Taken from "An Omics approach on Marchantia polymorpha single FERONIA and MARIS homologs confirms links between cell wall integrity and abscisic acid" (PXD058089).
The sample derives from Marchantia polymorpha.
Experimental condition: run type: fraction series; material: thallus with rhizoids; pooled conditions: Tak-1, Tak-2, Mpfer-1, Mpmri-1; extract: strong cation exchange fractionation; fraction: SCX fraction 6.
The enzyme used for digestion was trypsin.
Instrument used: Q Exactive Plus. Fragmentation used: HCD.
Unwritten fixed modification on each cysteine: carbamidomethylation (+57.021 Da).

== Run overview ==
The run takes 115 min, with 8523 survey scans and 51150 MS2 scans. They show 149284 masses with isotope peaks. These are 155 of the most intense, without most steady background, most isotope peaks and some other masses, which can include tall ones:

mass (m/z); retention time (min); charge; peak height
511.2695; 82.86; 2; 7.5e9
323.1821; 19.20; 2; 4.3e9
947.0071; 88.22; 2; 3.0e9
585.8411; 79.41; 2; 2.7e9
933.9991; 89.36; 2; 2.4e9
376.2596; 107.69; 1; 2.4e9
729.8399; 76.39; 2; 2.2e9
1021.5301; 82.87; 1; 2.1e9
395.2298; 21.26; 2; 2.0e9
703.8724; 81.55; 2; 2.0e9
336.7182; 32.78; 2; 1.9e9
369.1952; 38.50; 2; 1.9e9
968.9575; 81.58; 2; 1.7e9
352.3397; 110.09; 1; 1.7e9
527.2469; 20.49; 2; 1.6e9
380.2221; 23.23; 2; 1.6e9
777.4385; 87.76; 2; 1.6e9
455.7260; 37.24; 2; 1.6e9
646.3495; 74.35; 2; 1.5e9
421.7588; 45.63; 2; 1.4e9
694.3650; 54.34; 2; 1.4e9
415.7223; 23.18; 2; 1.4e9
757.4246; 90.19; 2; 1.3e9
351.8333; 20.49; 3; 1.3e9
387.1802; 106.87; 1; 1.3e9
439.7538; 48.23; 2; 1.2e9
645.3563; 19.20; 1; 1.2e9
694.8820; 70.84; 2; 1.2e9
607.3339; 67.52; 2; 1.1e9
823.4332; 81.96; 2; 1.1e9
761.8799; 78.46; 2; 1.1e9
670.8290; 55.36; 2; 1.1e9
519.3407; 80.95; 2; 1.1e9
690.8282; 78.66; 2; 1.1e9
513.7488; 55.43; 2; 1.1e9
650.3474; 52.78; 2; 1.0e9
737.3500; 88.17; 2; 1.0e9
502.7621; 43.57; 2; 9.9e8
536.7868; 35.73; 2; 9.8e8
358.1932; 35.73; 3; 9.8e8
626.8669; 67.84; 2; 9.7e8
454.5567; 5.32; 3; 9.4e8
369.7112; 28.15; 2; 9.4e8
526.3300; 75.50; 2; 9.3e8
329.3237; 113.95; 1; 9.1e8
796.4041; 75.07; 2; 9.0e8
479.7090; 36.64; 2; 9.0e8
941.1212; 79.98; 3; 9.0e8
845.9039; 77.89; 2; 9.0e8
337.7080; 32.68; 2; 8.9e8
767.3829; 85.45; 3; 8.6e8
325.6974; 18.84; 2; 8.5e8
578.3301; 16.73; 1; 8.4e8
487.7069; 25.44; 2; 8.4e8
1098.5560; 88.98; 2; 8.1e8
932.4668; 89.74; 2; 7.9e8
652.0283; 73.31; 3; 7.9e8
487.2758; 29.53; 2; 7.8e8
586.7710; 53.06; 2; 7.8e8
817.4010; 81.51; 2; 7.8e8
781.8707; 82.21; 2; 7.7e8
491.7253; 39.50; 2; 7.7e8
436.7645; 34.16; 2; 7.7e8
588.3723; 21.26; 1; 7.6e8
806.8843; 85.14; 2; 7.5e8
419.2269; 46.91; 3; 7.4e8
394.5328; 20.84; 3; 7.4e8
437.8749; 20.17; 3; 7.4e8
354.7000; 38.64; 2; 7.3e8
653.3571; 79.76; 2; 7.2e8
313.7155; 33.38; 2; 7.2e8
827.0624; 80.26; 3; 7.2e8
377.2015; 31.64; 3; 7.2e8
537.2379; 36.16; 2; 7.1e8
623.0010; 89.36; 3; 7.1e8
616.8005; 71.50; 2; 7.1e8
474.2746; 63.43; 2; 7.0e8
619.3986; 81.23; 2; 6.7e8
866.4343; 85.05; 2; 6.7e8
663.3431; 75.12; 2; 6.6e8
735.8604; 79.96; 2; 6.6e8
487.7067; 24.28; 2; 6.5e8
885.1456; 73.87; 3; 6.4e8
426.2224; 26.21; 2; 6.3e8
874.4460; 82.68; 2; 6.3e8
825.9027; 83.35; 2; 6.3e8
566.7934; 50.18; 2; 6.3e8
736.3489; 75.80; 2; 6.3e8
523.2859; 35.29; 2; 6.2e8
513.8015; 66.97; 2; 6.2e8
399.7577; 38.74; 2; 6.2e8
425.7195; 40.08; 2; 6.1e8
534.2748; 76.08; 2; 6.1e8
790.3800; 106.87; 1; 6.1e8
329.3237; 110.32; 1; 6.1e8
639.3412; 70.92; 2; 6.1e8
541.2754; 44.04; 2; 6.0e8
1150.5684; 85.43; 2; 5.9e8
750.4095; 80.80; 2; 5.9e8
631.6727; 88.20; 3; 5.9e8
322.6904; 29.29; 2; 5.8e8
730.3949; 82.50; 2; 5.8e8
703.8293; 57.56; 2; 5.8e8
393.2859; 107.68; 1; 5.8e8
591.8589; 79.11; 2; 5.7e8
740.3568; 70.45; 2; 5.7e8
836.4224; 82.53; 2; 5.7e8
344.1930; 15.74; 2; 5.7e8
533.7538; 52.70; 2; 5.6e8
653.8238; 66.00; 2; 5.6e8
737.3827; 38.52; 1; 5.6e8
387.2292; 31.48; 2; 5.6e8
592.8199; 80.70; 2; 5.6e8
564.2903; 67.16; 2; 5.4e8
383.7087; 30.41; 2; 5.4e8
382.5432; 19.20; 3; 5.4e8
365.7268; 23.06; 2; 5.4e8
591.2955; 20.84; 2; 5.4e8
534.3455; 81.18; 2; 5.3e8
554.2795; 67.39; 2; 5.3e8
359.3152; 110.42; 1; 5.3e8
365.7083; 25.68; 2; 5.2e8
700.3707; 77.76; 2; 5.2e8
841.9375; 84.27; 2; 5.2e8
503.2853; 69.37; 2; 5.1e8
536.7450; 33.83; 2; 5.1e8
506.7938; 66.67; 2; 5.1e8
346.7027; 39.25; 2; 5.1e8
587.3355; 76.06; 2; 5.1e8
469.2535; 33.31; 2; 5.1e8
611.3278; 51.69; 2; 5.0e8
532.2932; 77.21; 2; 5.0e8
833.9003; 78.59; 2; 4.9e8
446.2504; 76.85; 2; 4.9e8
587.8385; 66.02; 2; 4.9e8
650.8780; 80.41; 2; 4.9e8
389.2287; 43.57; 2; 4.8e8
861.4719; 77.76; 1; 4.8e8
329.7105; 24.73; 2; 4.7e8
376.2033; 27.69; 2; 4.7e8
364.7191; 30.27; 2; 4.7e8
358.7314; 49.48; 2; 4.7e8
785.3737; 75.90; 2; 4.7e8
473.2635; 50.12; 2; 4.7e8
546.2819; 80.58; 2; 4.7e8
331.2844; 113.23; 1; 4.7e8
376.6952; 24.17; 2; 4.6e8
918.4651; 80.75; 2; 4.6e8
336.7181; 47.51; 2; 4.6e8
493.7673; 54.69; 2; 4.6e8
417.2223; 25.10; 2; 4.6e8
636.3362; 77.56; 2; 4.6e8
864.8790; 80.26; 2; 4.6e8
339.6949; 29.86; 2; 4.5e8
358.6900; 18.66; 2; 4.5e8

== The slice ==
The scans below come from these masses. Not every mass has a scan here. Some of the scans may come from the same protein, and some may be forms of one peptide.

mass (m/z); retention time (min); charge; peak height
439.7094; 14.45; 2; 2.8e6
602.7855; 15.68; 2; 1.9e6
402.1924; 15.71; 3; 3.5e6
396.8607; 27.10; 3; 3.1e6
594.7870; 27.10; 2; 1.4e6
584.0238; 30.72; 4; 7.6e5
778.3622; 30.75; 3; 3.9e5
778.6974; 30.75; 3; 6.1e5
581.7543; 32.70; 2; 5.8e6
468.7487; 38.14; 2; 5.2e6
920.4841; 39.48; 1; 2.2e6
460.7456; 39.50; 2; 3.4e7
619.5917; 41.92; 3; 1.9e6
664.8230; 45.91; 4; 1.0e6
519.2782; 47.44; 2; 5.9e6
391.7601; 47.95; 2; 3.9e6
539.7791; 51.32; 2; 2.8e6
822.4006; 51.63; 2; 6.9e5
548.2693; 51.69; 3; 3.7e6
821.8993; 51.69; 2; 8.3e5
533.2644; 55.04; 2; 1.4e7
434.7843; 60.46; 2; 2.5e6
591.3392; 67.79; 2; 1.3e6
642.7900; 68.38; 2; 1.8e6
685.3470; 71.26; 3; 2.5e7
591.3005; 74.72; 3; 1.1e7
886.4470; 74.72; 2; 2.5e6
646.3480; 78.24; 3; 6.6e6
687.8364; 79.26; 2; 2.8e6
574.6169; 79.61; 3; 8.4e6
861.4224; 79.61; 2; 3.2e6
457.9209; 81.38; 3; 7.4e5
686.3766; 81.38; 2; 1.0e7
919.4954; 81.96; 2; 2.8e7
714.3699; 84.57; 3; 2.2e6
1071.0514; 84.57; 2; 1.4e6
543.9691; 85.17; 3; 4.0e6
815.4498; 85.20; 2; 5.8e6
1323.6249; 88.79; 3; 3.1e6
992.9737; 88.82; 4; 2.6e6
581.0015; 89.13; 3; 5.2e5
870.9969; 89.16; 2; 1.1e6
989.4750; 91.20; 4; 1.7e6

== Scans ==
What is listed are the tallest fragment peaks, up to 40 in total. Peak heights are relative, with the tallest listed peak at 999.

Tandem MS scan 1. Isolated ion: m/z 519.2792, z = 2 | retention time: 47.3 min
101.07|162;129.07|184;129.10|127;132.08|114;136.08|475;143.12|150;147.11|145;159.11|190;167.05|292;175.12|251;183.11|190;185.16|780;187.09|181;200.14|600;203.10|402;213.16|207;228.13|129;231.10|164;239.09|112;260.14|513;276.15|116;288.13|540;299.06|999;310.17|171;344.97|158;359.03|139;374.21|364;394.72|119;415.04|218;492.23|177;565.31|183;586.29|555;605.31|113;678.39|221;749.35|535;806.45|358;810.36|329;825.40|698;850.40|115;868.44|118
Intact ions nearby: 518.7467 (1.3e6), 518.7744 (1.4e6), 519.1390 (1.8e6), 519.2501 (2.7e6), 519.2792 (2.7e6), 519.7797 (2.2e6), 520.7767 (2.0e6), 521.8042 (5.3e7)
Ranking:
  LVGYITDEK, probability 0.99
Fragment assignments: y1 = 147.11 | y2 = 276.15 | y4 = 492.23 | y5 = 605.31 | y7 = 825.40 | b2 = 213.16 | y1-H2O = 129.10 | a2 = 185.16 | Imm-Y = 136.08

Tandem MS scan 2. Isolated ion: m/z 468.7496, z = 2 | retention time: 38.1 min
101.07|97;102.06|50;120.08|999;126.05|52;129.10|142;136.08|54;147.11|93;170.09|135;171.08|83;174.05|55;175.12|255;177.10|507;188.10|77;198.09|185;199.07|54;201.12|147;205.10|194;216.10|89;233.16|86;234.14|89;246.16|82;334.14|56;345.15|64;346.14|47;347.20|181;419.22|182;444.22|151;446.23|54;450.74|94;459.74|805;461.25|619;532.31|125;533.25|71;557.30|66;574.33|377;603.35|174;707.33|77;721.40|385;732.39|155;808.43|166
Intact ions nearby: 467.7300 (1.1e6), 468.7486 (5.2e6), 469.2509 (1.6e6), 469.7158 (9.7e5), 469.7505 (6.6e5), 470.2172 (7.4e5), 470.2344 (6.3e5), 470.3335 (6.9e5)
Ranking:
  QSFLNTAR, probability 0.99
Fragment assignments: y1 = 175.12 | y2 = 246.16 | y3 = 347.20 | y4 = 461.25 | y5 = 574.33 | y6 = 721.40 | y7 = 808.43 | b2 = 216.10 | y4-NH3 = 444.22 | y5-NH3 = 557.30 | b2-H2O = 198.09 | b2-NH3 = 199.07 | b3-H2O = 345.15 | b3-NH3 = 346.14 | a1 = 101.07 | a2 = 188.10 | precursor-H2O 2+ = 459.74 | Imm-F = 120.08

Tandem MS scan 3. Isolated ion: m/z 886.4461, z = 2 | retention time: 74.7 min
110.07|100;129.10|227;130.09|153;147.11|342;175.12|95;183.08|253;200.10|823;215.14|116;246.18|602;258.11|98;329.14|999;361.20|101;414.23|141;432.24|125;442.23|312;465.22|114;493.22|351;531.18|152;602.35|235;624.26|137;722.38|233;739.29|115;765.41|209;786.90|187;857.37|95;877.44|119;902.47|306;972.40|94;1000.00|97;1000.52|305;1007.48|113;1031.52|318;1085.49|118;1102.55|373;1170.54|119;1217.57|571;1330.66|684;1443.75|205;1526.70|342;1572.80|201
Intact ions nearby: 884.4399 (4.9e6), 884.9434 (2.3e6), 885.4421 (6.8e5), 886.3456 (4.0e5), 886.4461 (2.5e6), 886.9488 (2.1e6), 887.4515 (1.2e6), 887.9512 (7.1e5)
Ranking:
  AQEILDAEHYGLADVK, probability 0.99
Fragment assignments: y1 = 147.11 | y2 = 246.18 | y3 = 361.20 | y4 = 432.24 | y6 = 602.35 | y7 = 765.41 | y8 = 902.47 | y9 = 1031.52 | y10 = 1102.55 | y11 = 1217.57 | y12 = 1330.66 | y13 = 1443.75 | y13 2+ = 722.38 | y14 2+ = 786.90 | b2 = 200.10 | b3 = 329.14 | b4 = 442.23 | b9 = 1007.48 | b10 = 1170.54 | b14 = 1526.70 | y1-H2O = 129.10 | y1-NH3 = 130.09 | y4-H2O = 414.23 | b2-NH3 = 183.08 | precursor-H2O 2+ = 877.44 | int. QE = 258.11 | Imm-H = 110.07

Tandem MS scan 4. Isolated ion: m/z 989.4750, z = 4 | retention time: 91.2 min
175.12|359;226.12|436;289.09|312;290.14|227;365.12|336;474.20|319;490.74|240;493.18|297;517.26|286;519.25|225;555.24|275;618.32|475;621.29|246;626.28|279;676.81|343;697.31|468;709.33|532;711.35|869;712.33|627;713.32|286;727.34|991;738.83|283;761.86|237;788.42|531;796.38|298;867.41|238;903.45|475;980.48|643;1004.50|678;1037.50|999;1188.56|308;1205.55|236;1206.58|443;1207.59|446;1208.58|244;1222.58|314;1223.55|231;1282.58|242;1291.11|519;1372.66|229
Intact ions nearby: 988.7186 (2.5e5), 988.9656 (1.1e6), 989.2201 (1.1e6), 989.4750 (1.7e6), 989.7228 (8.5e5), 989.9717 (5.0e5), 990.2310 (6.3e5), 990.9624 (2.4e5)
Ranking:
  GFCQPNNVLQTLPSGALSCVNTDGTNGLGPTAGTMQFK as its M+2 isotope, probability 0.55
  another sequence or form, probability 0.45
Fragment assignments: y6 = 711.35 | y9 = 980.48 | y9 2+ = 490.74 | y10 = 1037.50 | y10 2+ = 519.25 | y12 = 1207.59 | y26 2+ = 1291.11 | b3 = 365.12 | b4 = 493.18 | b12 = 1372.66 | y26-NH3 2+ = 1282.58

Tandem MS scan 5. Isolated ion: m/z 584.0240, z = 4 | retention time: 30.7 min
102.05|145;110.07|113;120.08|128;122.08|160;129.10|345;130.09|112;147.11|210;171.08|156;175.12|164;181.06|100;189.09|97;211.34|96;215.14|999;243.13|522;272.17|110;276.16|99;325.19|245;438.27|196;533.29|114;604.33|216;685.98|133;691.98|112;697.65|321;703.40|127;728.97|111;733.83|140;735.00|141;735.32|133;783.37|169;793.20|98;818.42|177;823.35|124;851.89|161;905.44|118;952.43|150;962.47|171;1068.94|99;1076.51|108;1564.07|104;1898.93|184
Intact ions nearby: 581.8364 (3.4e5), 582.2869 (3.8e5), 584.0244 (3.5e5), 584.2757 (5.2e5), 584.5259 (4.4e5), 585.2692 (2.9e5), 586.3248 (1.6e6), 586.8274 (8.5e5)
Ranking:
  LESTAEHVSESSNGSDVAKEEK, probability 0.99
Fragment assignments: y1 = 147.11 | y2 = 276.16 | y4 = 533.29 | y5 = 604.33 | y6 = 703.40 | y7 = 818.42 | y8 = 905.44 | y9 = 962.47 | y10 = 1076.51 | y14 2+ = 733.83 | y15 2+ = 783.37 | y16 2+ = 851.89 | y20 3+ = 697.65 | b2 = 243.13 | y1-H2O = 129.10 | y1-NH3 = 130.09 | a2 = 215.14 | int. ST-H2O = 171.08 | int. ST = 189.09 | Imm-E = 102.05 | Imm-H = 110.07

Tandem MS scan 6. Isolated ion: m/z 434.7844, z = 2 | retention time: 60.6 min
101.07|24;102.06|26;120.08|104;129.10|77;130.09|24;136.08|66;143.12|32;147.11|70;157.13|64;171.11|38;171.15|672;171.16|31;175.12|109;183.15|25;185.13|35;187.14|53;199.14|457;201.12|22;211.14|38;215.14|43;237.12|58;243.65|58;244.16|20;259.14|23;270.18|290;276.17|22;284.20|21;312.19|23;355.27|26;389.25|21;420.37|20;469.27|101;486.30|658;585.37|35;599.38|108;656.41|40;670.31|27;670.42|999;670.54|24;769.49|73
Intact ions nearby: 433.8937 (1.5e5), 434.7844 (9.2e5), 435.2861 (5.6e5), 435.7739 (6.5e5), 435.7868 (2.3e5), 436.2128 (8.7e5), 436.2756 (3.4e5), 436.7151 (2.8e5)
Ranking:
  VVAIPLTR, probability 0.99
Fragment assignments: y1 = 175.12 | y2 = 276.17 | y3 = 389.25 | y4 = 486.30 | y4 2+ = 243.65 | y5 = 599.38 | y6 = 670.42 | y7 = 769.49 | b2 = 199.14 | b3 = 270.18 | y2-NH3 = 259.14 | y4-NH3 = 469.27 | a2 = 171.15 | int. VA-CO = 143.12 | int. AI-CO = 157.13 | int. VA = 171.11 | int. IP-CO = 183.15 | int. AI = 185.13 | int. LT-CO = 187.14 | int. IP = 211.14 | int. LT = 215.14 | int. VAI = 284.20 | int. PLT = 312.19

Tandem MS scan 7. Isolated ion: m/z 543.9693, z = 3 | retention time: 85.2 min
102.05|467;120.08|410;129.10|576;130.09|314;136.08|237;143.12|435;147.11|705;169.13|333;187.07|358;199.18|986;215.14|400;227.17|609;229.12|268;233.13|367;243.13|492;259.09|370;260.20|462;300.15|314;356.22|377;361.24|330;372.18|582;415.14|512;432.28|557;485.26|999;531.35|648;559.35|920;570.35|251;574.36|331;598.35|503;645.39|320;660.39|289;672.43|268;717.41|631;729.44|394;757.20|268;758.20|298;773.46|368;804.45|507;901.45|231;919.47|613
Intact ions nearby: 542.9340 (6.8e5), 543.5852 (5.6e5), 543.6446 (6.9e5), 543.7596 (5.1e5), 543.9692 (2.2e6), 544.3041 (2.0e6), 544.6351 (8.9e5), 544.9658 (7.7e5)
Ranking:
  IIEELLDSGEVATLK, probability 0.99
Fragment assignments: y1 = 147.11 | y2 = 260.20 | y3 = 361.24 | y4 = 432.28 | y5 = 531.35 | y6 = 660.39 | y7 = 717.41 | y8 = 804.45 | y9 = 919.47 | b2 = 227.17 | b3 = 356.22 | b4 = 485.26 | b5 = 598.35 | y1-H2O = 129.10 | y1-NH3 = 130.09 | a2 = 199.18 | a5 = 570.35 | int. GE = 187.07 | int. TL = 215.14 | int. LD = 229.12 | int. IE = 243.13 | int. EE = 259.09 | int. EVA = 300.15 | int. IEE = 372.18 | Imm-E = 102.05

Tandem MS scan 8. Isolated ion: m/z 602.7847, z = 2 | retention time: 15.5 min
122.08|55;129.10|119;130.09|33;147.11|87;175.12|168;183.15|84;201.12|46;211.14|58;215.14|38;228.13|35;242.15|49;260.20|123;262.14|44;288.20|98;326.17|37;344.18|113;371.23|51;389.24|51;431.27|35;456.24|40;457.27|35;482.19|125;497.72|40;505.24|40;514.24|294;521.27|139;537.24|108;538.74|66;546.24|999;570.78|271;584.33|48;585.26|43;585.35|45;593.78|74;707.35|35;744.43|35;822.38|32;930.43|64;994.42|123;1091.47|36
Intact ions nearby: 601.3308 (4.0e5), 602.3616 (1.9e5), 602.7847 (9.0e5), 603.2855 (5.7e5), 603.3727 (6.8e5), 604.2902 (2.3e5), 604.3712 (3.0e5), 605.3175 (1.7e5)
Ranking:
  LPGDDM(+15.99)EAGRK, probability 0.99
Fragment assignments: y1 = 147.11 | y4 = 431.27 | y6 = 707.35 | y7 = 822.38 | y9 = 994.42 | y9 2+ = 497.72 | y10 = 1091.47 | y10 2+ = 546.24 | b2 = 211.14 | y1-H2O = 129.10 | y1-NH3 = 130.09 | y9-CH4SO = 930.43 | y10-CH4SO 2+ = 514.24 | y10-H2O 2+ = 537.24 | a2 = 183.15 | precursor-CH4SO 2+ = 570.78 | precursor-H2O 2+ = 593.78

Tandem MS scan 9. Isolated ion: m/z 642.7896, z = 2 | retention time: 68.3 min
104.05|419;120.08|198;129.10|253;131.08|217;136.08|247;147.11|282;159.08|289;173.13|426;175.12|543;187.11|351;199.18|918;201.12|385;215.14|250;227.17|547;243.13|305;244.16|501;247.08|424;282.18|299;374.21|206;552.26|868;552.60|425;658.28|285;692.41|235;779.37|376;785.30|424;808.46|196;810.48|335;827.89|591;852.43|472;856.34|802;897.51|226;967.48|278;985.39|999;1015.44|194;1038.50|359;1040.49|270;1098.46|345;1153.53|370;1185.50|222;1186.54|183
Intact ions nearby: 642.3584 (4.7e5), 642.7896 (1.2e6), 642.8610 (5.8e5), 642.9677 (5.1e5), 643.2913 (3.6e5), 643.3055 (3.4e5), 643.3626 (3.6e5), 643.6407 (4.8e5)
Ranking:
  MDADCYQLLR, probability 0.99
Fragment assignments: y1 = 175.12 | y5 = 692.41 | y6 = 852.43 | y8 = 1038.50 | y9 = 1153.53 | b2 = 247.08 | Imm-M = 104.05 | Imm-Y = 136.08

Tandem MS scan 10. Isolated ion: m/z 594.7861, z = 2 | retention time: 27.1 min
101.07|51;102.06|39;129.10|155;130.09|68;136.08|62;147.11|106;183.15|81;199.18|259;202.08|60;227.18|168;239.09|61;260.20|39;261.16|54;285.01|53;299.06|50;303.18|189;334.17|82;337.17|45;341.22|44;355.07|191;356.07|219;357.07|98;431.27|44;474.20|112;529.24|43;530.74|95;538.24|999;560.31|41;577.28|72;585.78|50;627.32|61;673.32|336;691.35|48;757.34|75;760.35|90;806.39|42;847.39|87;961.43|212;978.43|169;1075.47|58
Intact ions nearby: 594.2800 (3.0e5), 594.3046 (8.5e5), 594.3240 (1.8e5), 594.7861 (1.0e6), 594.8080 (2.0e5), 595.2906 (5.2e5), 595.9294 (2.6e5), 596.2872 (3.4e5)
Compared with scan 8, the neutral mass is about 16.00 Da lighter. Shared peaks include that scan's y1 and y4. Shifted by that mass, divided by the ion's charge: scan 8's y6 to 691.35, y7 to 806.39, y9 to 978.43, y10 to 1075.47, y10 2+ to 538.24.
Ranking:
  LPGDDMEAGRK, probability 0.99
Fragment assignments: y1 = 147.11 | y4 = 431.27 | y5 = 560.31 | y6 = 691.35 | y7 = 806.39 | y9 = 978.43 | y10 = 1075.47 | y10 2+ = 538.24 | y1-H2O = 129.10 | y1-NH3 = 130.09 | y10-H2O 2+ = 529.24 | a2 = 183.15 | precursor-H2O 2+ = 585.78 | Imm-E = 102.06

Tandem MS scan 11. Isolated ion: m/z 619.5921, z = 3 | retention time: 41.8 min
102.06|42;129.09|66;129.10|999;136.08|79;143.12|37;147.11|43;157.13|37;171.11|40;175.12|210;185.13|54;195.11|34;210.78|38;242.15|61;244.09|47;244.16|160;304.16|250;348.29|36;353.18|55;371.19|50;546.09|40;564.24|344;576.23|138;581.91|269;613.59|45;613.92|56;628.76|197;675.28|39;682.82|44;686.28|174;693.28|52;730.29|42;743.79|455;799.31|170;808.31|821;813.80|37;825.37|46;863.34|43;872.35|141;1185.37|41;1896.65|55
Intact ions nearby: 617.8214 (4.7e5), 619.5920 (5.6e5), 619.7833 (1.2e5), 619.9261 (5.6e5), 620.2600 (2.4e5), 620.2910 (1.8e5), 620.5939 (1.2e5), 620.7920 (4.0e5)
Ranking:
  (+42.01)-AKEDDEYRDEMEER, probability 0.99
Fragment assignments: y1 = 175.12 | y2 = 304.16 | y4 = 564.24 | y5 = 693.28 | y6 = 808.31 | y9 2+ = 628.76 | y10 2+ = 686.28 | y11 2+ = 743.79 | y13 2+ = 872.35 | y13 3+ = 581.91 | b2 = 242.15 | b3 = 371.19 | b6 = 730.29 | y5-H2O = 675.28 | y12-H2O 2+ = 799.31 | y13-H2O 2+ = 863.34 | b3-H2O = 353.18 | precursor-H2O 3+ = 613.59 | precursor-NH3 3+ = 613.92 | Imm-E = 102.06 | Imm-Y = 136.08

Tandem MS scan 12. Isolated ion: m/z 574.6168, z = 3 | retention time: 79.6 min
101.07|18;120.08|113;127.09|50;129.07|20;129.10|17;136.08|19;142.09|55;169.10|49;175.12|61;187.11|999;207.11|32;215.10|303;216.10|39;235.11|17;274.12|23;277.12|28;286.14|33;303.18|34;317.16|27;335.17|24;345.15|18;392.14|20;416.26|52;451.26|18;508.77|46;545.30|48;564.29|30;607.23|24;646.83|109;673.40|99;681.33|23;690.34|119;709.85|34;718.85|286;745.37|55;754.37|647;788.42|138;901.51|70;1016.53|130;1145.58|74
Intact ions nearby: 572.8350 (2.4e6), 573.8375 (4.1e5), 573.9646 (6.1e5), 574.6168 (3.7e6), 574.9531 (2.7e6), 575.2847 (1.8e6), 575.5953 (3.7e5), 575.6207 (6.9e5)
Ranking:
  DVAGSFEDIDKEIQR, probability 0.99
Fragment assignments: y1 = 175.12 | y2 = 303.18 | y3 = 416.26 | y4 = 545.30 | y5 = 673.40 | y6 = 788.42 | y7 = 901.51 | y7 2+ = 451.26 | y8 = 1016.53 | y8 2+ = 508.77 | y9 = 1145.58 | y10 2+ = 646.83 | y11 2+ = 690.34 | y12 2+ = 718.85 | y13 2+ = 754.37 | b2 = 215.10 | b3 = 286.14 | y9-H2O 2+ = 564.29 | y11-H2O 2+ = 681.33 | y12-H2O 2+ = 709.85 | y13-H2O 2+ = 745.37 | a2 = 187.11 | int. AG = 129.07 | int. SF-CO = 207.11 | int. AGS = 216.10 | int. SF = 235.11 | int. FE = 277.12 | int. FED = 392.14 | Imm-Q = 101.07 | Imm-F = 120.08

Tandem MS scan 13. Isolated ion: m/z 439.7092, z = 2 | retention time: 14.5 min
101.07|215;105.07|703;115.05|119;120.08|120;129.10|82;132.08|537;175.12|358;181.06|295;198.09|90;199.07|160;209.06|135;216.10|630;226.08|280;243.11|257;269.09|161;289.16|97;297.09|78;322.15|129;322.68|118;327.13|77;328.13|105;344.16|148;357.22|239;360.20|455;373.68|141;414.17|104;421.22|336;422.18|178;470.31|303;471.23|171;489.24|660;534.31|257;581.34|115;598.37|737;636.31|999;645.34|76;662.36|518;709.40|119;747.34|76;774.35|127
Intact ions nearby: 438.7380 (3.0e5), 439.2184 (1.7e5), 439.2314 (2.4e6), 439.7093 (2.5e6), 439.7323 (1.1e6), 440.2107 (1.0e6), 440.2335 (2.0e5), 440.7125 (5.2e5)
Ranking:
  NQFEANR, probability 0.99
Fragment assignments: y1 = 175.12 | y2 = 289.16 | y3 = 360.20 | y4 = 489.24 | y5 = 636.31 | b2 = 243.11 | y4-H2O = 471.23 | y6-NH3 = 747.34 | y6-H2O 2+ = 373.68 | b2-NH3 = 226.08 | Imm-Q = 101.07 | Imm-F = 120.08
Likely also present: SQQIVM(+15.99)R, charge 2, m/z 439.23; its peaks: b2 = 216.10 | y2 = 322.15 | b3 = 344.16 | y3 = 421.22 | y4 = 534.31 | y5 = 662.36

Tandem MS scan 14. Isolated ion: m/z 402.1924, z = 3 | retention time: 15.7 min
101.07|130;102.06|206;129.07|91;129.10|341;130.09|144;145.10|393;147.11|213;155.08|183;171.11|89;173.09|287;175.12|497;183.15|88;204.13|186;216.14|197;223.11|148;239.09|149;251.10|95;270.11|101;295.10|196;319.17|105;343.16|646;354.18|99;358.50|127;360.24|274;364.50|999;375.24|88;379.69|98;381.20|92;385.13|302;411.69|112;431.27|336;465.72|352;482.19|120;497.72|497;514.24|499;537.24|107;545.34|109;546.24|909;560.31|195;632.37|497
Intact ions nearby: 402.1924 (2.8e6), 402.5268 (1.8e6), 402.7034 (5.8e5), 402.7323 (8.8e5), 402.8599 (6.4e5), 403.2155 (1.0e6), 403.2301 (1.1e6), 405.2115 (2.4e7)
The same neutral mass as scan 8, in a different charge state and at about the same time. The peaks in common include that scan's y1, y4, y9 2+ and y10 2+.
Ranking:
  LPGDDM(+15.99)EAGRK, probability 0.99
Fragment assignments: y1 = 147.11 | y3 = 360.24 | y4 = 431.27 | y4 2+ = 216.14 | y5 = 560.31 | y6 2+ = 354.18 | y7 2+ = 411.69 | y9 2+ = 497.72 | y10 2+ = 546.24 | y10 3+ = 364.50 | y1-H2O = 129.10 | y1-NH3 = 130.09 | y7-CH4SO 2+ = 379.69 | y9-CH4SO 2+ = 465.72 | y10-CH4SO 2+ = 514.24 | y10-H2O 2+ = 537.24 | a2 = 183.15 | int. PGD = 270.11 | int. PGDD = 385.13 | Imm-E = 102.06

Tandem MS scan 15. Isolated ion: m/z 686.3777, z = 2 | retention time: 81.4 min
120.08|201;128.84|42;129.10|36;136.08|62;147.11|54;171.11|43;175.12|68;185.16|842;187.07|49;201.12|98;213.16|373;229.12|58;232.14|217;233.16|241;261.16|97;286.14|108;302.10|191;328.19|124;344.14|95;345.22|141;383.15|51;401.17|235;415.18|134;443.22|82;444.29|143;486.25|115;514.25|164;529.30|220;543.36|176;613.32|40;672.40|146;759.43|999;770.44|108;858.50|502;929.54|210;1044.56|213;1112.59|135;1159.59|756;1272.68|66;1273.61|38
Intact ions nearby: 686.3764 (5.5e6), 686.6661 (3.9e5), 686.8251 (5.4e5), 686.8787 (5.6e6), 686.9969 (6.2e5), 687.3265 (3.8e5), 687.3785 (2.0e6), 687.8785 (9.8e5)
Ranking:
  VLDDAVSEVVLGR, probability 0.99
Fragment assignments: y1 = 175.12 | y2 = 232.14 | y3 = 345.22 | y4 = 444.29 | y5 = 543.36 | y6 = 672.40 | y7 = 759.43 | y8 = 858.50 | y9 = 929.54 | y10 = 1044.56 | y11 = 1159.59 | y12 = 1272.68 | b2 = 213.16 | b3 = 328.19 | b4 = 443.22 | b5 = 514.25 | b6 = 613.32 | a2 = 185.16 | a5 = 486.25 | int. AV = 171.11 | int. DA = 187.07 | int. LD-CO = 201.12 | int. LD = 229.12 | int. DAV = 286.14 | int. DDA = 302.10 | int. LDD = 344.14 | int. DDAV = 401.17 | int. LDDA = 415.18

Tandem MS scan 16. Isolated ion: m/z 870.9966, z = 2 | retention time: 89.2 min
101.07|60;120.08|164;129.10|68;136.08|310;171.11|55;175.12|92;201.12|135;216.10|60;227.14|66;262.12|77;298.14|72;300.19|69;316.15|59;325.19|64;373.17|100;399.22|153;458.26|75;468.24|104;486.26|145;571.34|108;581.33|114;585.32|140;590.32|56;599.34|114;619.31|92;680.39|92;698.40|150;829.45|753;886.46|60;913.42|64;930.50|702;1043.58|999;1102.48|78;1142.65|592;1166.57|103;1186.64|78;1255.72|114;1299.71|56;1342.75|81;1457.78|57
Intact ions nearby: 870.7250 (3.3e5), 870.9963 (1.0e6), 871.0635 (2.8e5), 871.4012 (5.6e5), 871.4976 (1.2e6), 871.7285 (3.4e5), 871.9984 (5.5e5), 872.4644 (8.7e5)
Ranking:
  LGLDSLVITPISQASAR, probability 0.99
Fragment assignments: y1 = 175.12 | y6 = 619.31 | y8 = 829.45 | y9 = 930.50 | y10 = 1043.58 | y11 = 1142.65 | y12 = 1255.72 | y13 = 1342.75 | y14 = 1457.78 | b2 = 171.11 | b4 = 399.22 | b5 = 486.26 | b6 = 599.34 | b7 = 698.40 | b5-H2O = 468.24 | b6-H2O = 581.33 | b7-H2O = 680.39 | a5 = 458.26 | a6 = 571.34 | int. SL = 201.12 | int. SQ = 216.10 | int. LDS-H2O = 298.14 | int. SLV = 300.19 | int. LDS = 316.15 | int. GLDS = 373.17 | Imm-Q = 101.07

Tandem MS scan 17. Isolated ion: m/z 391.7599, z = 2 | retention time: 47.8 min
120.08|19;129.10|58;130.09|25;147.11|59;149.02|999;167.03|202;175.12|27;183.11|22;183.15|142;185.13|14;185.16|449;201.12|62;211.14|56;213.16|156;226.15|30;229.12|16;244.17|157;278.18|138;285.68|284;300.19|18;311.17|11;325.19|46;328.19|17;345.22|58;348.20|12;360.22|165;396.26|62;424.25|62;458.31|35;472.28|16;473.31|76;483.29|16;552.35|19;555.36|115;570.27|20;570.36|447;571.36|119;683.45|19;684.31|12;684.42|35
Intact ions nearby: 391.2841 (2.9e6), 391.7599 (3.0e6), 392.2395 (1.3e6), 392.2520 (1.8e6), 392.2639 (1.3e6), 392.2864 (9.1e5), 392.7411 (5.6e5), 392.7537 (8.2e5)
Ranking:
  VLPIGGVK, probability 0.99
Fragment assignments: y1 = 147.11 | y4 = 360.22 | y5 = 473.31 | y6 = 570.36 | y6 2+ = 285.68 | y7 = 683.45 | b2 = 213.16 | y1-H2O = 129.10 | y1-NH3 = 130.09 | a2 = 185.16 | int. PIGG = 325.19 | int. PIGGV = 424.25

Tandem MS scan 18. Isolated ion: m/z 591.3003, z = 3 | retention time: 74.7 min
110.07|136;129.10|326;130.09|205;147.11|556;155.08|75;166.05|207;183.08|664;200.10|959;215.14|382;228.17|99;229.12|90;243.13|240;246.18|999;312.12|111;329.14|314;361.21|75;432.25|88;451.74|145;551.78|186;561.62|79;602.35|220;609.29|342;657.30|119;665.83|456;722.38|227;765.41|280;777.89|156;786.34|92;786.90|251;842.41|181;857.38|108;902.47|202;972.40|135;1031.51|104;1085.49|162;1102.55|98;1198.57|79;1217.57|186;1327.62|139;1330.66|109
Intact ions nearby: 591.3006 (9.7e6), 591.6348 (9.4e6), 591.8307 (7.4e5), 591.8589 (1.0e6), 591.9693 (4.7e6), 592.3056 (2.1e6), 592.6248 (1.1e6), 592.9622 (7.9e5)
Same neutral mass as scan 3, at another charge and at about the same time. Recurring here: scan 3's y7, y8, y9, y10, y11, y12, y13 2+ and y14 2+.
Ranking:
  AQEILDAEHYGLADVK, probability 0.99
Fragment assignments: y1 = 147.11 | y2 = 246.18 | y3 = 361.21 | y4 = 432.25 | y6 = 602.35 | y7 = 765.41 | y8 = 902.47 | y8 2+ = 451.74 | y9 = 1031.51 | y10 = 1102.55 | y10 2+ = 551.78 | y11 = 1217.57 | y11 2+ = 609.29 | y12 = 1330.66 | y12 2+ = 665.83 | y13 2+ = 722.38 | y14 2+ = 786.90 | b2 = 200.10 | b3 = 329.14 | y1-H2O = 129.10 | y1-NH3 = 130.09 | y2-H2O = 228.17 | y14-H2O 2+ = 777.89 | y15-NH3 2+ = 842.41 | b2-NH3 = 183.08 | b3-NH3 = 312.12 | int. EI-CO = 215.14 | int. LD = 229.12 | int. EI = 243.13 | Imm-H = 110.07

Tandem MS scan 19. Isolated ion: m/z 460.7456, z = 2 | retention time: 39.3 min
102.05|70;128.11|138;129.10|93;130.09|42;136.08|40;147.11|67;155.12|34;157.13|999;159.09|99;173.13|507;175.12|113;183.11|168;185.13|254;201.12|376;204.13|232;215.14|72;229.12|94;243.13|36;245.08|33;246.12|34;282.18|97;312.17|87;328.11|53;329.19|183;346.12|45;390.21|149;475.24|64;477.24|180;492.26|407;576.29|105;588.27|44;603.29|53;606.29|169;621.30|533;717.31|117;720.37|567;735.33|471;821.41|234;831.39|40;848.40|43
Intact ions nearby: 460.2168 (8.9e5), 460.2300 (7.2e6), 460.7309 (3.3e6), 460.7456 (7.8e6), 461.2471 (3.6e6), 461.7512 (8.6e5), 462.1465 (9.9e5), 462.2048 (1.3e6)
Ranking:
  VTVEYPGR, probability 0.99
Fragment assignments: y1 = 175.12 | y3 = 329.19 | y4 = 492.26 | y5 = 621.30 | y6 = 720.37 | y7 = 821.41 | b2 = 201.12 | y3-NH3 = 312.17 | y5-H2O = 603.29 | b2-H2O = 183.11 | b3-H2O = 282.18 | a2 = 173.13 | int. VE = 229.12 | Imm-E = 102.05 | Imm-Y = 136.08
Likely also present: ALEESWGK, charge 2, m/z 460.23; its peaks: y1 = 147.11 | b2 = 185.13 | y2 = 204.13 | y3 = 390.21 | y4 = 477.24 | y5 = 606.29 | y6 = 735.33

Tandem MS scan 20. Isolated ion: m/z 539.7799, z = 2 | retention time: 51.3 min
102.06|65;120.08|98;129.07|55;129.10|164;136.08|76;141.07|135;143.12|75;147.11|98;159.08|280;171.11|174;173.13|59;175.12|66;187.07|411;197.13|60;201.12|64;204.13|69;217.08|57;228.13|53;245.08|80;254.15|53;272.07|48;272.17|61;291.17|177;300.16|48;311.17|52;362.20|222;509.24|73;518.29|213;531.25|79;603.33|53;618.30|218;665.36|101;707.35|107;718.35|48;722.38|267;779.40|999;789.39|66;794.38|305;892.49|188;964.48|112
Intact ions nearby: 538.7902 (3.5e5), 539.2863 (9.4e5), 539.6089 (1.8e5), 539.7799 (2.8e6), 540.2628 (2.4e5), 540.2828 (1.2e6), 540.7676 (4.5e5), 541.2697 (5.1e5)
Ranking:
  GEIGGFGVASGK, probability 0.99
Fragment assignments: y1 = 147.11 | y2 = 204.13 | y3 = 291.17 | y4 = 362.20 | y6 = 518.29 | y7 = 665.36 | y8 = 722.38 | y9 = 779.40 | y10 = 892.49 | b2 = 187.07 | b3 = 300.16 | y1-H2O = 129.10 | a2 = 159.08 | int. IG-CO = 143.12 | int. IG = 171.11 | int. IGG = 228.13 | Imm-E = 102.06 | Imm-F = 120.08

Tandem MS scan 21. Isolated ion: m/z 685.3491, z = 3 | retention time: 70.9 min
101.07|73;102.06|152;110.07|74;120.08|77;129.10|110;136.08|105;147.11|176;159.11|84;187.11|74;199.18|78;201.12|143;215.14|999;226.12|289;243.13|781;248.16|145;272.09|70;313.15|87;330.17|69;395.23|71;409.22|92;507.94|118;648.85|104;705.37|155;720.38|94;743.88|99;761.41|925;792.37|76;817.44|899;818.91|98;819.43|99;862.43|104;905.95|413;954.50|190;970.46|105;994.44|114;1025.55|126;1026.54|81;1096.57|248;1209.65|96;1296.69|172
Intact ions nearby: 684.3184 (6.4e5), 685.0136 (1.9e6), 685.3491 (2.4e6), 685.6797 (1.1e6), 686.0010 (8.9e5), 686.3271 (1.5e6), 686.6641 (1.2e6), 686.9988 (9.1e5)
Ranking:
  IESSDPQSIAAHPPVEFTK as its M+1 isotope, probability 0.99
Fragment assignments: y1 = 147.11 | y2 = 248.16 | y3 = 395.23 | y6 = 720.38 | y7 = 817.44 | y7 2+ = 409.22 | y8 = 954.50 | y9 = 1025.55 | y10 = 1096.57 | y11 = 1209.65 | y12 = 1296.69 | y12 2+ = 648.85 | y14 2+ = 761.41 | y15 2+ = 818.91 | y16 2+ = 862.43 | y17 2+ = 905.95 | y18 2+ = 970.46 | b2 = 243.13 | b3 = 330.17 | y1-H2O = 129.10 | a2 = 215.14 | int. SI = 201.12 | int. PQ = 226.12 | int. PQS = 313.15 | Imm-Q = 101.07 | Imm-E = 102.06 | Imm-H = 110.07 | Imm-F = 120.08

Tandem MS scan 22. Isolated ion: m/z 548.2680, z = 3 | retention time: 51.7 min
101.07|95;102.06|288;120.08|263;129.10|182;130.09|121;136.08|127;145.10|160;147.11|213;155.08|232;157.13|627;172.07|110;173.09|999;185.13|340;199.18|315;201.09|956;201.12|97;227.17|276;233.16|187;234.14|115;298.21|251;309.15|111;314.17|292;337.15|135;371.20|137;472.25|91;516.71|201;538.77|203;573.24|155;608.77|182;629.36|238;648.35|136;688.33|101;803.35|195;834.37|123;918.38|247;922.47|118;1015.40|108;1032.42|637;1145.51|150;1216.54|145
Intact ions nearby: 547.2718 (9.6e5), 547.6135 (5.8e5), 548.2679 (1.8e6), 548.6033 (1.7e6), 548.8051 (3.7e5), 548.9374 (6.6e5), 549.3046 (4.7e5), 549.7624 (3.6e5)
Ranking:
  AELLAINDDDTTHSK, probability 0.99
Fragment assignments: y1 = 147.11 | y2 = 234.14 | y3 = 371.20 | y4 = 472.25 | y6 = 688.33 | y7 = 803.35 | y8 = 918.38 | y9 = 1032.42 | y9 2+ = 516.71 | y10 = 1145.51 | y11 = 1216.54 | y11 2+ = 608.77 | b2 = 201.09 | b3 = 314.17 | y1-H2O = 129.10 | y1-NH3 = 130.09 | y9-NH3 = 1015.40 | a2 = 173.09 | int. LA-CO = 157.13 | int. LA = 185.13 | int. LL-CO = 199.18 | int. LL = 227.17 | int. LLA = 298.21 | Imm-E = 102.06

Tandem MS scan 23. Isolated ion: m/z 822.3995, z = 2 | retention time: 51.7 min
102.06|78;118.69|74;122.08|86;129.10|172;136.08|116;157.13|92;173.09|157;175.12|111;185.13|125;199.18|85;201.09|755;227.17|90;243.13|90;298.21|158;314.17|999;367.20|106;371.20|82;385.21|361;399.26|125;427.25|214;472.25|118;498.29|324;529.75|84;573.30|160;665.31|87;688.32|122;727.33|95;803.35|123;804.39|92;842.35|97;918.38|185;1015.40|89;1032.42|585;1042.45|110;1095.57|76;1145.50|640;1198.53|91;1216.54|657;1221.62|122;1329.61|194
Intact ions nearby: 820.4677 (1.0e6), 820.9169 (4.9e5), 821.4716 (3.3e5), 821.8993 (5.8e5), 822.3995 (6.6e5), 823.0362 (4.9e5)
Ranking:
  AELLAINDDDTTHSK as its M+1 isotope, probability 0.99
Fragment assignments: y3 = 371.20 | y4 = 472.25 | y5 = 573.30 | y6 = 688.32 | y7 = 803.35 | y8 = 918.38 | y9 = 1032.42 | y10 = 1145.50 | y11 = 1216.54 | y12 = 1329.61 | y12 2+ = 665.31 | b2 = 201.09 | b3 = 314.17 | b4 = 427.25 | b5 = 498.29 | y1-H2O = 129.10 | y9-NH3 = 1015.40 | y11-H2O = 1198.53 | a2 = 173.09 | a4 = 399.26 | int. LA-CO = 157.13 | int. LA = 185.13 | int. LL-CO = 199.18 | int. LL = 227.17 | int. EL = 243.13 | int. LLA = 298.21 | Imm-E = 102.06

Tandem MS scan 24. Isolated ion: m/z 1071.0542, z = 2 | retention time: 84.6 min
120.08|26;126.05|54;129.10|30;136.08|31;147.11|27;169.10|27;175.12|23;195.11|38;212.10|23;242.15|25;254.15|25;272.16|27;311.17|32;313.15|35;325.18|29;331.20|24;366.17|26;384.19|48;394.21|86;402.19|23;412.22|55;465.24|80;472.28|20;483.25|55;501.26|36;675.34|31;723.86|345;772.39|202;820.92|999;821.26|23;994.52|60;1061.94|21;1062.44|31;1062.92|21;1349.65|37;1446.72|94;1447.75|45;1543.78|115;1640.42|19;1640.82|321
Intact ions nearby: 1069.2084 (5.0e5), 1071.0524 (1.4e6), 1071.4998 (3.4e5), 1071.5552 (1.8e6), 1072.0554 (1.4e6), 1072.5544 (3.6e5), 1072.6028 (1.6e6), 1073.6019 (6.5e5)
Ranking:
  AVTASAPPPPEEPELFGIYR, probability 0.90
Fragment assignments: y1 = 175.12 | y11 2+ = 675.34 | y12 = 1446.72 | y12 2+ = 723.86 | y13 = 1543.78 | y13 2+ = 772.39 | y14 = 1640.82 | y14 2+ = 820.92 | b3 = 272.16 | b6 = 501.26 | b3-H2O = 254.15 | b4-H2O = 325.18 | b5-H2O = 412.22 | b6-H2O = 483.25 | int. AP = 169.10 | int. PP = 195.11 | Imm-F = 120.08 | Imm-Y = 136.08

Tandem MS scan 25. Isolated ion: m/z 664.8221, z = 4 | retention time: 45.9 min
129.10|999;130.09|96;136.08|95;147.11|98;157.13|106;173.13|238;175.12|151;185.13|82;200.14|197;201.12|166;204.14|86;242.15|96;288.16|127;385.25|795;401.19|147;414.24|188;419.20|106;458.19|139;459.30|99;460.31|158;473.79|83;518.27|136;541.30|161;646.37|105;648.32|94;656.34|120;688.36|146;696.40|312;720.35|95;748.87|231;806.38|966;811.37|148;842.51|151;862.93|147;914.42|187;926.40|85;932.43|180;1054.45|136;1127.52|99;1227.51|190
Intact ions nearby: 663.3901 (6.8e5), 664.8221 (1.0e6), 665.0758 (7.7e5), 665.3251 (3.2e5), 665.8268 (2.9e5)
Ranking: no peptide assigned

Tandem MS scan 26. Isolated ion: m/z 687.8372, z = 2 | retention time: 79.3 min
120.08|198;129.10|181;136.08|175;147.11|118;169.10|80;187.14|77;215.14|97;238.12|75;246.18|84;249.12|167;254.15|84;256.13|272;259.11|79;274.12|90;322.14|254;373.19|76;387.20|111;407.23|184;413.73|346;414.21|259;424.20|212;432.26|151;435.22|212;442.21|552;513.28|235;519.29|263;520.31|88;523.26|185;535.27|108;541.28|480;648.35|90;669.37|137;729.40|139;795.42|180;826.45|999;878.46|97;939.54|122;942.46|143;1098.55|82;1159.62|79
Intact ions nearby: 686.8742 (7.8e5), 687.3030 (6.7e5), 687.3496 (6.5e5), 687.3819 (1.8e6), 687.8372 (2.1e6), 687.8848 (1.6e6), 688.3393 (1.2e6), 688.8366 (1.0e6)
Ranking:
  EFGVM(+15.99)FIETSAK, probability 0.99
Fragment assignments: y1 = 147.11 | y5 = 535.27 | y6 = 648.35 | y7 = 795.42 | y8 = 942.46 | y10 = 1098.55 | y1-H2O = 129.10 | y8-CH4SO = 878.46 | b2-H2O = 259.11 | a2 = 249.12 | Imm-F = 120.08

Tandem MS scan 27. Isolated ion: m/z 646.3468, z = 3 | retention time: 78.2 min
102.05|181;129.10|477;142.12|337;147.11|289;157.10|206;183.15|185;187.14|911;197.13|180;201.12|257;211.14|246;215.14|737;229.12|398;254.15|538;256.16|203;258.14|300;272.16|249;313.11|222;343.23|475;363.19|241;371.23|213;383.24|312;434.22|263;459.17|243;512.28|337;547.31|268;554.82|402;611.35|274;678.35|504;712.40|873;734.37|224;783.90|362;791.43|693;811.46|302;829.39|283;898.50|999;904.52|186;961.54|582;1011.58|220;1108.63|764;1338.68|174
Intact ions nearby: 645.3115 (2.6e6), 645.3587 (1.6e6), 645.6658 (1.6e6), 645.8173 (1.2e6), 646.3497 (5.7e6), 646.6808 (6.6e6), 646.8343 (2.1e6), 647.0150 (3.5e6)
Ranking:
  LTGVVEDDPLSVTVEHVK, probability 0.99
Fragment assignments: y1 = 147.11 | y3 = 383.24 | y4 = 512.28 | y5 = 611.35 | y6 = 712.40 | y7 = 811.46 | y8 = 898.50 | y9 = 1011.58 | y10 = 1108.63 | y10 2+ = 554.82 | y12 = 1338.68 | y13 2+ = 734.37 | y14 2+ = 783.90 | b2 = 215.14 | b3 = 272.16 | b4 = 371.23 | b8 = 829.39 | y1-H2O = 129.10 | b2-H2O = 197.13 | b3-H2O = 254.15 | a2 = 187.14 | a4 = 343.23 | int. GV = 157.10 | int. PL-CO = 183.15 | int. LS = 201.12 | int. PL = 211.14 | int. VE = 229.12 | int. GVV = 256.16 | int. TGV = 258.14 | int. VEDD = 459.17 | Imm-E = 102.05
Likely also present: GGSEGLLMLATDK, charge 2, m/z 646.33; its peaks: y3 = 363.19 | y4 = 434.22 | y5 = 547.31 | y6 = 678.35 | y7 = 791.43 | y8 = 904.52 | y9 = 961.54

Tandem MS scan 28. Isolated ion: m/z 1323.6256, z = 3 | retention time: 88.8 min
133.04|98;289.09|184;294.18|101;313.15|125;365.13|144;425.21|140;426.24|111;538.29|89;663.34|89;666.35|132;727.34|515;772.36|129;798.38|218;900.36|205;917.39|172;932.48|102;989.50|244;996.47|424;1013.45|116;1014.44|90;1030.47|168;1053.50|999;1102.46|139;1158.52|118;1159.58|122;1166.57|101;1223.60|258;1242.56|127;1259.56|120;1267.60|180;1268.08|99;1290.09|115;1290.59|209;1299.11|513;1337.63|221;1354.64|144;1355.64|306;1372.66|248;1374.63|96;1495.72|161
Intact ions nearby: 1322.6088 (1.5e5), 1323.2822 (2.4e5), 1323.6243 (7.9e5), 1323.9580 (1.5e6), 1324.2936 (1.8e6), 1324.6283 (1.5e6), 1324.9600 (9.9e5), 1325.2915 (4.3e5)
Ranking:
  GFCQPNNVLQTLPSGALSCVNTDGTNGLGPTAGTM(+15.99)QFK, probability 0.90
Fragment assignments: y2 = 294.18 | y6 = 727.34 | y7 = 798.38 | y9 = 996.47 | y10 = 1053.50 | y11 = 1166.57 | y12 = 1223.60 | y13 = 1337.63 | y15 = 1495.72 | y26 2+ = 1299.11 | y27 2+ = 1355.64 | b3 = 365.13 | b8 = 917.39 | b9 = 1030.47 | b10 = 1158.52 | b11 = 1259.56 | b12 = 1372.66 | y6-CH4SO = 663.34 | y9-CH4SO = 932.48 | y10-CH4SO = 989.50 | y26-H2O 2+ = 1290.09 | y26-NH3 2+ = 1290.59 | b8-NH3 = 900.36 | b9-NH3 = 1013.45 | b11-NH3 = 1242.56 | b12-H2O = 1354.64 | int. CQ = 289.09 | int. PSGA = 313.15 | int. PNNV = 425.21 | int. PNNVL = 538.29 | int. PNNVLQ = 666.35 | Imm-C(cam) = 133.04

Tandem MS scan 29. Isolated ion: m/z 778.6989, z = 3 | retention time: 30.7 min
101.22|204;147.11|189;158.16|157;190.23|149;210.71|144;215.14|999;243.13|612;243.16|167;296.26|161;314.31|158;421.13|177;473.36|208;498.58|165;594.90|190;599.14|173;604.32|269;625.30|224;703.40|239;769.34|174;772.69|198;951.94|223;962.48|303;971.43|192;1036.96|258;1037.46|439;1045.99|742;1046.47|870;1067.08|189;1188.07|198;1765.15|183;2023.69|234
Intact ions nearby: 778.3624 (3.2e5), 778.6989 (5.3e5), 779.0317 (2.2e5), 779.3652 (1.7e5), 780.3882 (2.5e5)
Ranking:
  LESTAEHVSESSNGSDVAKEEK as its M+1 isotope, probability 0.90
Fragment assignments: y1 = 147.11 | y5 = 604.32 | y6 = 703.40 | y9 = 962.48 | y18 2+ = 951.94 | y20 2+ = 1045.99 | b2 = 243.13 | y20-H2O 2+ = 1036.96 | y20-NH3 2+ = 1037.46 | a2 = 215.14 | precursor-NH3 3+ = 772.69

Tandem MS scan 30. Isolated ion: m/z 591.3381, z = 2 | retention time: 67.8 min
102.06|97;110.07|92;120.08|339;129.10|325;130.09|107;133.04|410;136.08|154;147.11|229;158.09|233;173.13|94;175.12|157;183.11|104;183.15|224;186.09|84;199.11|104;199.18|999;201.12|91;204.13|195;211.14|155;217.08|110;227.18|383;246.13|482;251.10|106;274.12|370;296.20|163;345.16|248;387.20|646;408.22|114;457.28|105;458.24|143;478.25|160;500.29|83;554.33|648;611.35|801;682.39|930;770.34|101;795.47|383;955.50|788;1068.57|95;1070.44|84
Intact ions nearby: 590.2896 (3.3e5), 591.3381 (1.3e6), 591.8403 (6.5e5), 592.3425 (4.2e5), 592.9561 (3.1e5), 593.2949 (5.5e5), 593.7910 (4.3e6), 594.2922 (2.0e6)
Ranking:
  IICLAGPPGVGK, probability 0.99
Fragment assignments: y1 = 147.11 | y2 = 204.13 | y5 = 457.28 | y6 = 554.33 | y7 = 611.35 | y8 = 682.39 | y9 = 795.47 | y10 = 955.50 | y10 2+ = 478.25 | b2 = 227.18 | b3 = 387.20 | b4 = 500.29 | y1-H2O = 129.10 | y1-NH3 = 130.09 | a2 = 199.18 | int. IC-CO = 246.13 | int. IC = 274.12 | int. CLA = 345.16 | int. PPGVG = 408.22 | int. ICLA = 458.24 | Imm-C(cam) = 133.04

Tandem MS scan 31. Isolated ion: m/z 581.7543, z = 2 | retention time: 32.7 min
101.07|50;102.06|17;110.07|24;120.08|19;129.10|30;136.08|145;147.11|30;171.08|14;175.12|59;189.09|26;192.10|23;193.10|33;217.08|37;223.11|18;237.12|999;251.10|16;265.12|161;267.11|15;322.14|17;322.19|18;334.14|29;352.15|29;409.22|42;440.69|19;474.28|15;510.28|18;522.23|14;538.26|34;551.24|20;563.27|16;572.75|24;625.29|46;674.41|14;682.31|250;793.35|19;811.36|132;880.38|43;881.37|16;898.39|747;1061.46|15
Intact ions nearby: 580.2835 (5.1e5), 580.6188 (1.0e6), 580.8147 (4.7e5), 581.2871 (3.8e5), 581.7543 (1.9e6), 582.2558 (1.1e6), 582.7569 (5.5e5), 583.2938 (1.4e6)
Ranking:
  TYSEGSESFR, probability 0.99
Fragment assignments: y1 = 175.12 | y2 = 322.19 | y3 = 409.22 | y4 = 538.26 | y5 = 625.29 | y6 = 682.31 | y7 = 811.36 | y8 = 898.39 | y9 = 1061.46 | b2 = 265.12 | b3 = 352.15 | y7-H2O = 793.35 | y8-H2O = 880.38 | y8-NH3 = 881.37 | y8-H2O 2+ = 440.69 | y9-H2O 2+ = 522.23 | b3-H2O = 334.14 | a2 = 237.12 | precursor-H2O 2+ = 572.75 | int. SE-CO = 189.09 | int. SE = 217.08 | int. YS-CO = 223.11 | int. YS = 251.10 | Imm-E = 102.06 | Imm-F = 120.08 | Imm-Y = 136.08

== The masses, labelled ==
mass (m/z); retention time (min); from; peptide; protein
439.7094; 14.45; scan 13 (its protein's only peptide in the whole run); NQFEANR; Uncharacterized protein (A0A176W3F0) (rests on one peptide)
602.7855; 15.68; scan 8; LPGDDM(+15.99)EAGRK; Amidohydrolase-related domain-containing protein (A0A2R6XB83)
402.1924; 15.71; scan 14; LPGDDM(+15.99)EAGRK; Amidohydrolase-related domain-containing protein (A0A2R6XB83)
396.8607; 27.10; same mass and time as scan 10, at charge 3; LPGDDMEAGRK; Amidohydrolase-related domain-containing protein (A0A2R6XB83)
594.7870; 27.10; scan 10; LPGDDMEAGRK; Amidohydrolase-related domain-containing protein (A0A2R6XB83)
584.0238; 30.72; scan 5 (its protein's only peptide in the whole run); LESTAEHVSESSNGSDVAKEEK; Zeta toxin domain-containing protein (A0AAF6B2B9) (rests on one peptide)
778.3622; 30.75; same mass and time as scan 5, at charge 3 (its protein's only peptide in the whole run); LESTAEHVSESSNGSDVAKEEK; Zeta toxin domain-containing protein (A0AAF6B2B9) (rests on one peptide)
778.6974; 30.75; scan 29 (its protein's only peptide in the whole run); LESTAEHVSESSNGSDVAKEEK as its M+1 isotope; Zeta toxin domain-containing protein (A0AAF6B2B9) (rests on one peptide)
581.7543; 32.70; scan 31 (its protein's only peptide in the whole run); TYSEGSESFR; protein-tyrosine-phosphatase (A0A176VD09) (rests on one peptide)
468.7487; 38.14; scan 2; QSFLNTAR; Uncharacterized protein (A0A176WSD7)
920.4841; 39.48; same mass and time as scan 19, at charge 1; VTVEYPGR; Amidohydrolase-related domain-containing protein (A0A2R6XB83)
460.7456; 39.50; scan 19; VTVEYPGR; Amidohydrolase-related domain-containing protein (A0A2R6XB83)
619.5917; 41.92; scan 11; (+42.01)-AKEDDEYRDEMEER; Histone-binding protein RBBP4-like N-terminal domain-containing protein (A0A176VP51)
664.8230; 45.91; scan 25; unassigned; -
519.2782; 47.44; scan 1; LVGYITDEK; Lon protease homolog, mitochondrial (A0A176WK88)
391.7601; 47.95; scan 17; VLPIGGVK; Lon protease homolog, mitochondrial (A0A176WK88)
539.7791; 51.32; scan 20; GEIGGFGVASGK; Histone-binding protein RBBP4-like N-terminal domain-containing protein (A0A176VP51)
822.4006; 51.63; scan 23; AELLAINDDDTTHSK as its M+1 isotope; N-acetyltransferase domain-containing protein (A0AAF6B461)
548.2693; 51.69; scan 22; AELLAINDDDTTHSK; N-acetyltransferase domain-containing protein (A0AAF6B461)
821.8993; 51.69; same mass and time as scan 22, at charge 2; AELLAINDDDTTHSK; N-acetyltransferase domain-containing protein (A0AAF6B461)
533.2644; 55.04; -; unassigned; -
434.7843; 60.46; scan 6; VVAIPLTR; Lon protease homolog, mitochondrial (A0A176WK88)
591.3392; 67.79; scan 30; IICLAGPPGVGK; Lon protease homolog, mitochondrial (A0A176WK88)
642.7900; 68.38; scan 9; MDADCYQLLR; N-acetyltransferase domain-containing protein (A0AAF6B461)
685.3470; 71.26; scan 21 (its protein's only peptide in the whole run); IESSDPQSIAAHPPVEFTK as its M+1 isotope; Signal peptidase complex subunit 2 (A0AAF6AM81) (rests on one peptide)
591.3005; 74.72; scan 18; AQEILDAEHYGLADVK; Lon protease homolog, mitochondrial (A0A176WK88)
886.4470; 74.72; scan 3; AQEILDAEHYGLADVK; Lon protease homolog, mitochondrial (A0A176WK88)
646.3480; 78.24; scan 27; LTGVVEDDPLSVTVEHVK; Lon protease homolog, mitochondrial (A0A176WK88)
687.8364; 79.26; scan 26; EFGVM(+15.99)FIETSAK; Uncharacterized protein (A0A176WSD7)
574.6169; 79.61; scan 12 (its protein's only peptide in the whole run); DVAGSFEDIDKEIQR; Uncharacterized protein (A0AAF6BJH9) (rests on one peptide)
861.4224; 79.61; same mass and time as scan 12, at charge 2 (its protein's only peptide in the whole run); DVAGSFEDIDKEIQR; Uncharacterized protein (A0AAF6BJH9) (rests on one peptide)
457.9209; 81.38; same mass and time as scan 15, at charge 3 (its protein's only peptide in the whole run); VLDDAVSEVVLGR; Signal peptidase complex subunit 2 (A0AAF6AM81) (rests on one peptide)
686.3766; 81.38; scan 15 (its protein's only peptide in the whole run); VLDDAVSEVVLGR; Signal peptidase complex subunit 2 (A0AAF6AM81) (rests on one peptide)
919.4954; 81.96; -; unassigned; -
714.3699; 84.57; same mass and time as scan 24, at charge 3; AVTASAPPPPEEPELFGIYR; RNA helicase (A0A176VQJ0)
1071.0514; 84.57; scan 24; AVTASAPPPPEEPELFGIYR; RNA helicase (A0A176VQJ0)
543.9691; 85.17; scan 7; IIEELLDSGEVATLK; Lon protease homolog, mitochondrial (A0A176WK88)
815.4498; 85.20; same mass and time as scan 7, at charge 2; IIEELLDSGEVATLK; Lon protease homolog, mitochondrial (A0A176WK88)
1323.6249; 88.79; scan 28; GFCQPNNVLQTLPSGALSCVNTDGTNGLGPTAGTM(+15.99)QFK; Thaumatin-like protein (A0A176WB50)
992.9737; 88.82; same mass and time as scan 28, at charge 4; GFCQPNNVLQTLPSGALSCVNTDGTNGLGPTAGTM(+15.99)QFK; Thaumatin-like protein (A0A176WB50)
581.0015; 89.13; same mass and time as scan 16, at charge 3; LGLDSLVITPISQASAR; RNA helicase (A0A176VQJ0)
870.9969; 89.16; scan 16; LGLDSLVITPISQASAR; RNA helicase (A0A176VQJ0)
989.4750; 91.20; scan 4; GFCQPNNVLQTLPSGALSCVNTDGTNGLGPTAGTMQFK as its M+2 isotope (uncertain); Thaumatin-like protein (A0A176WB50), if the peptide is right

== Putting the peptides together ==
- Scans 1, 3, 6, 7, 17, 18, 27 and 30: 7 peptides of Lon protease homolog, mitochondrial (AXG93_1200s1460, A0A176WK88). These scans cover residues 185-192, 299-316, 521-536, 556-567, 696-704, 796-810 and 990-997 of its 1082 residues.
- Scans 2 and 26: 2 peptides of Uncharacterized protein (AXG93_2587s1500, A0A176WSD7). These scans cover residues 104-111 and 152-163 of its 216 residues.
- Scans 8, 10, 14 and 19: 2 peptides of Amidohydrolase-related domain-containing protein (MARPO_0025s0022, A0A2R6XB83). These scans cover residues 116-126 and 138-145 of its 393 residues.
- Scans 9, 22 and 23: 2 peptides of N-acetyltransferase domain-containing protein (Mp_3g23960, A0AAF6B461). These scans cover residues 282-296 and 333-342 of its 372 residues.
- Scans 11 and 20: 2 peptides of Histone-binding protein RBBP4-like N-terminal domain-containing protein (AXG93_939s1020, A0A176VP51). These scans cover residues 2-15 and 104-115 of its 429 residues.
- Scans 15 and 21: 2 peptides of Signal peptidase complex subunit 2 (Mp_1g06520, A0AAF6AM81). These scans cover residues 38-50 and 148-166 of its 228 residues.
- Scans 16 and 24: 2 peptides of RNA helicase (AXG93_731s1040, A0A176VQJ0). These scans cover residues 311-330 and 932-948 of its 1281 residues.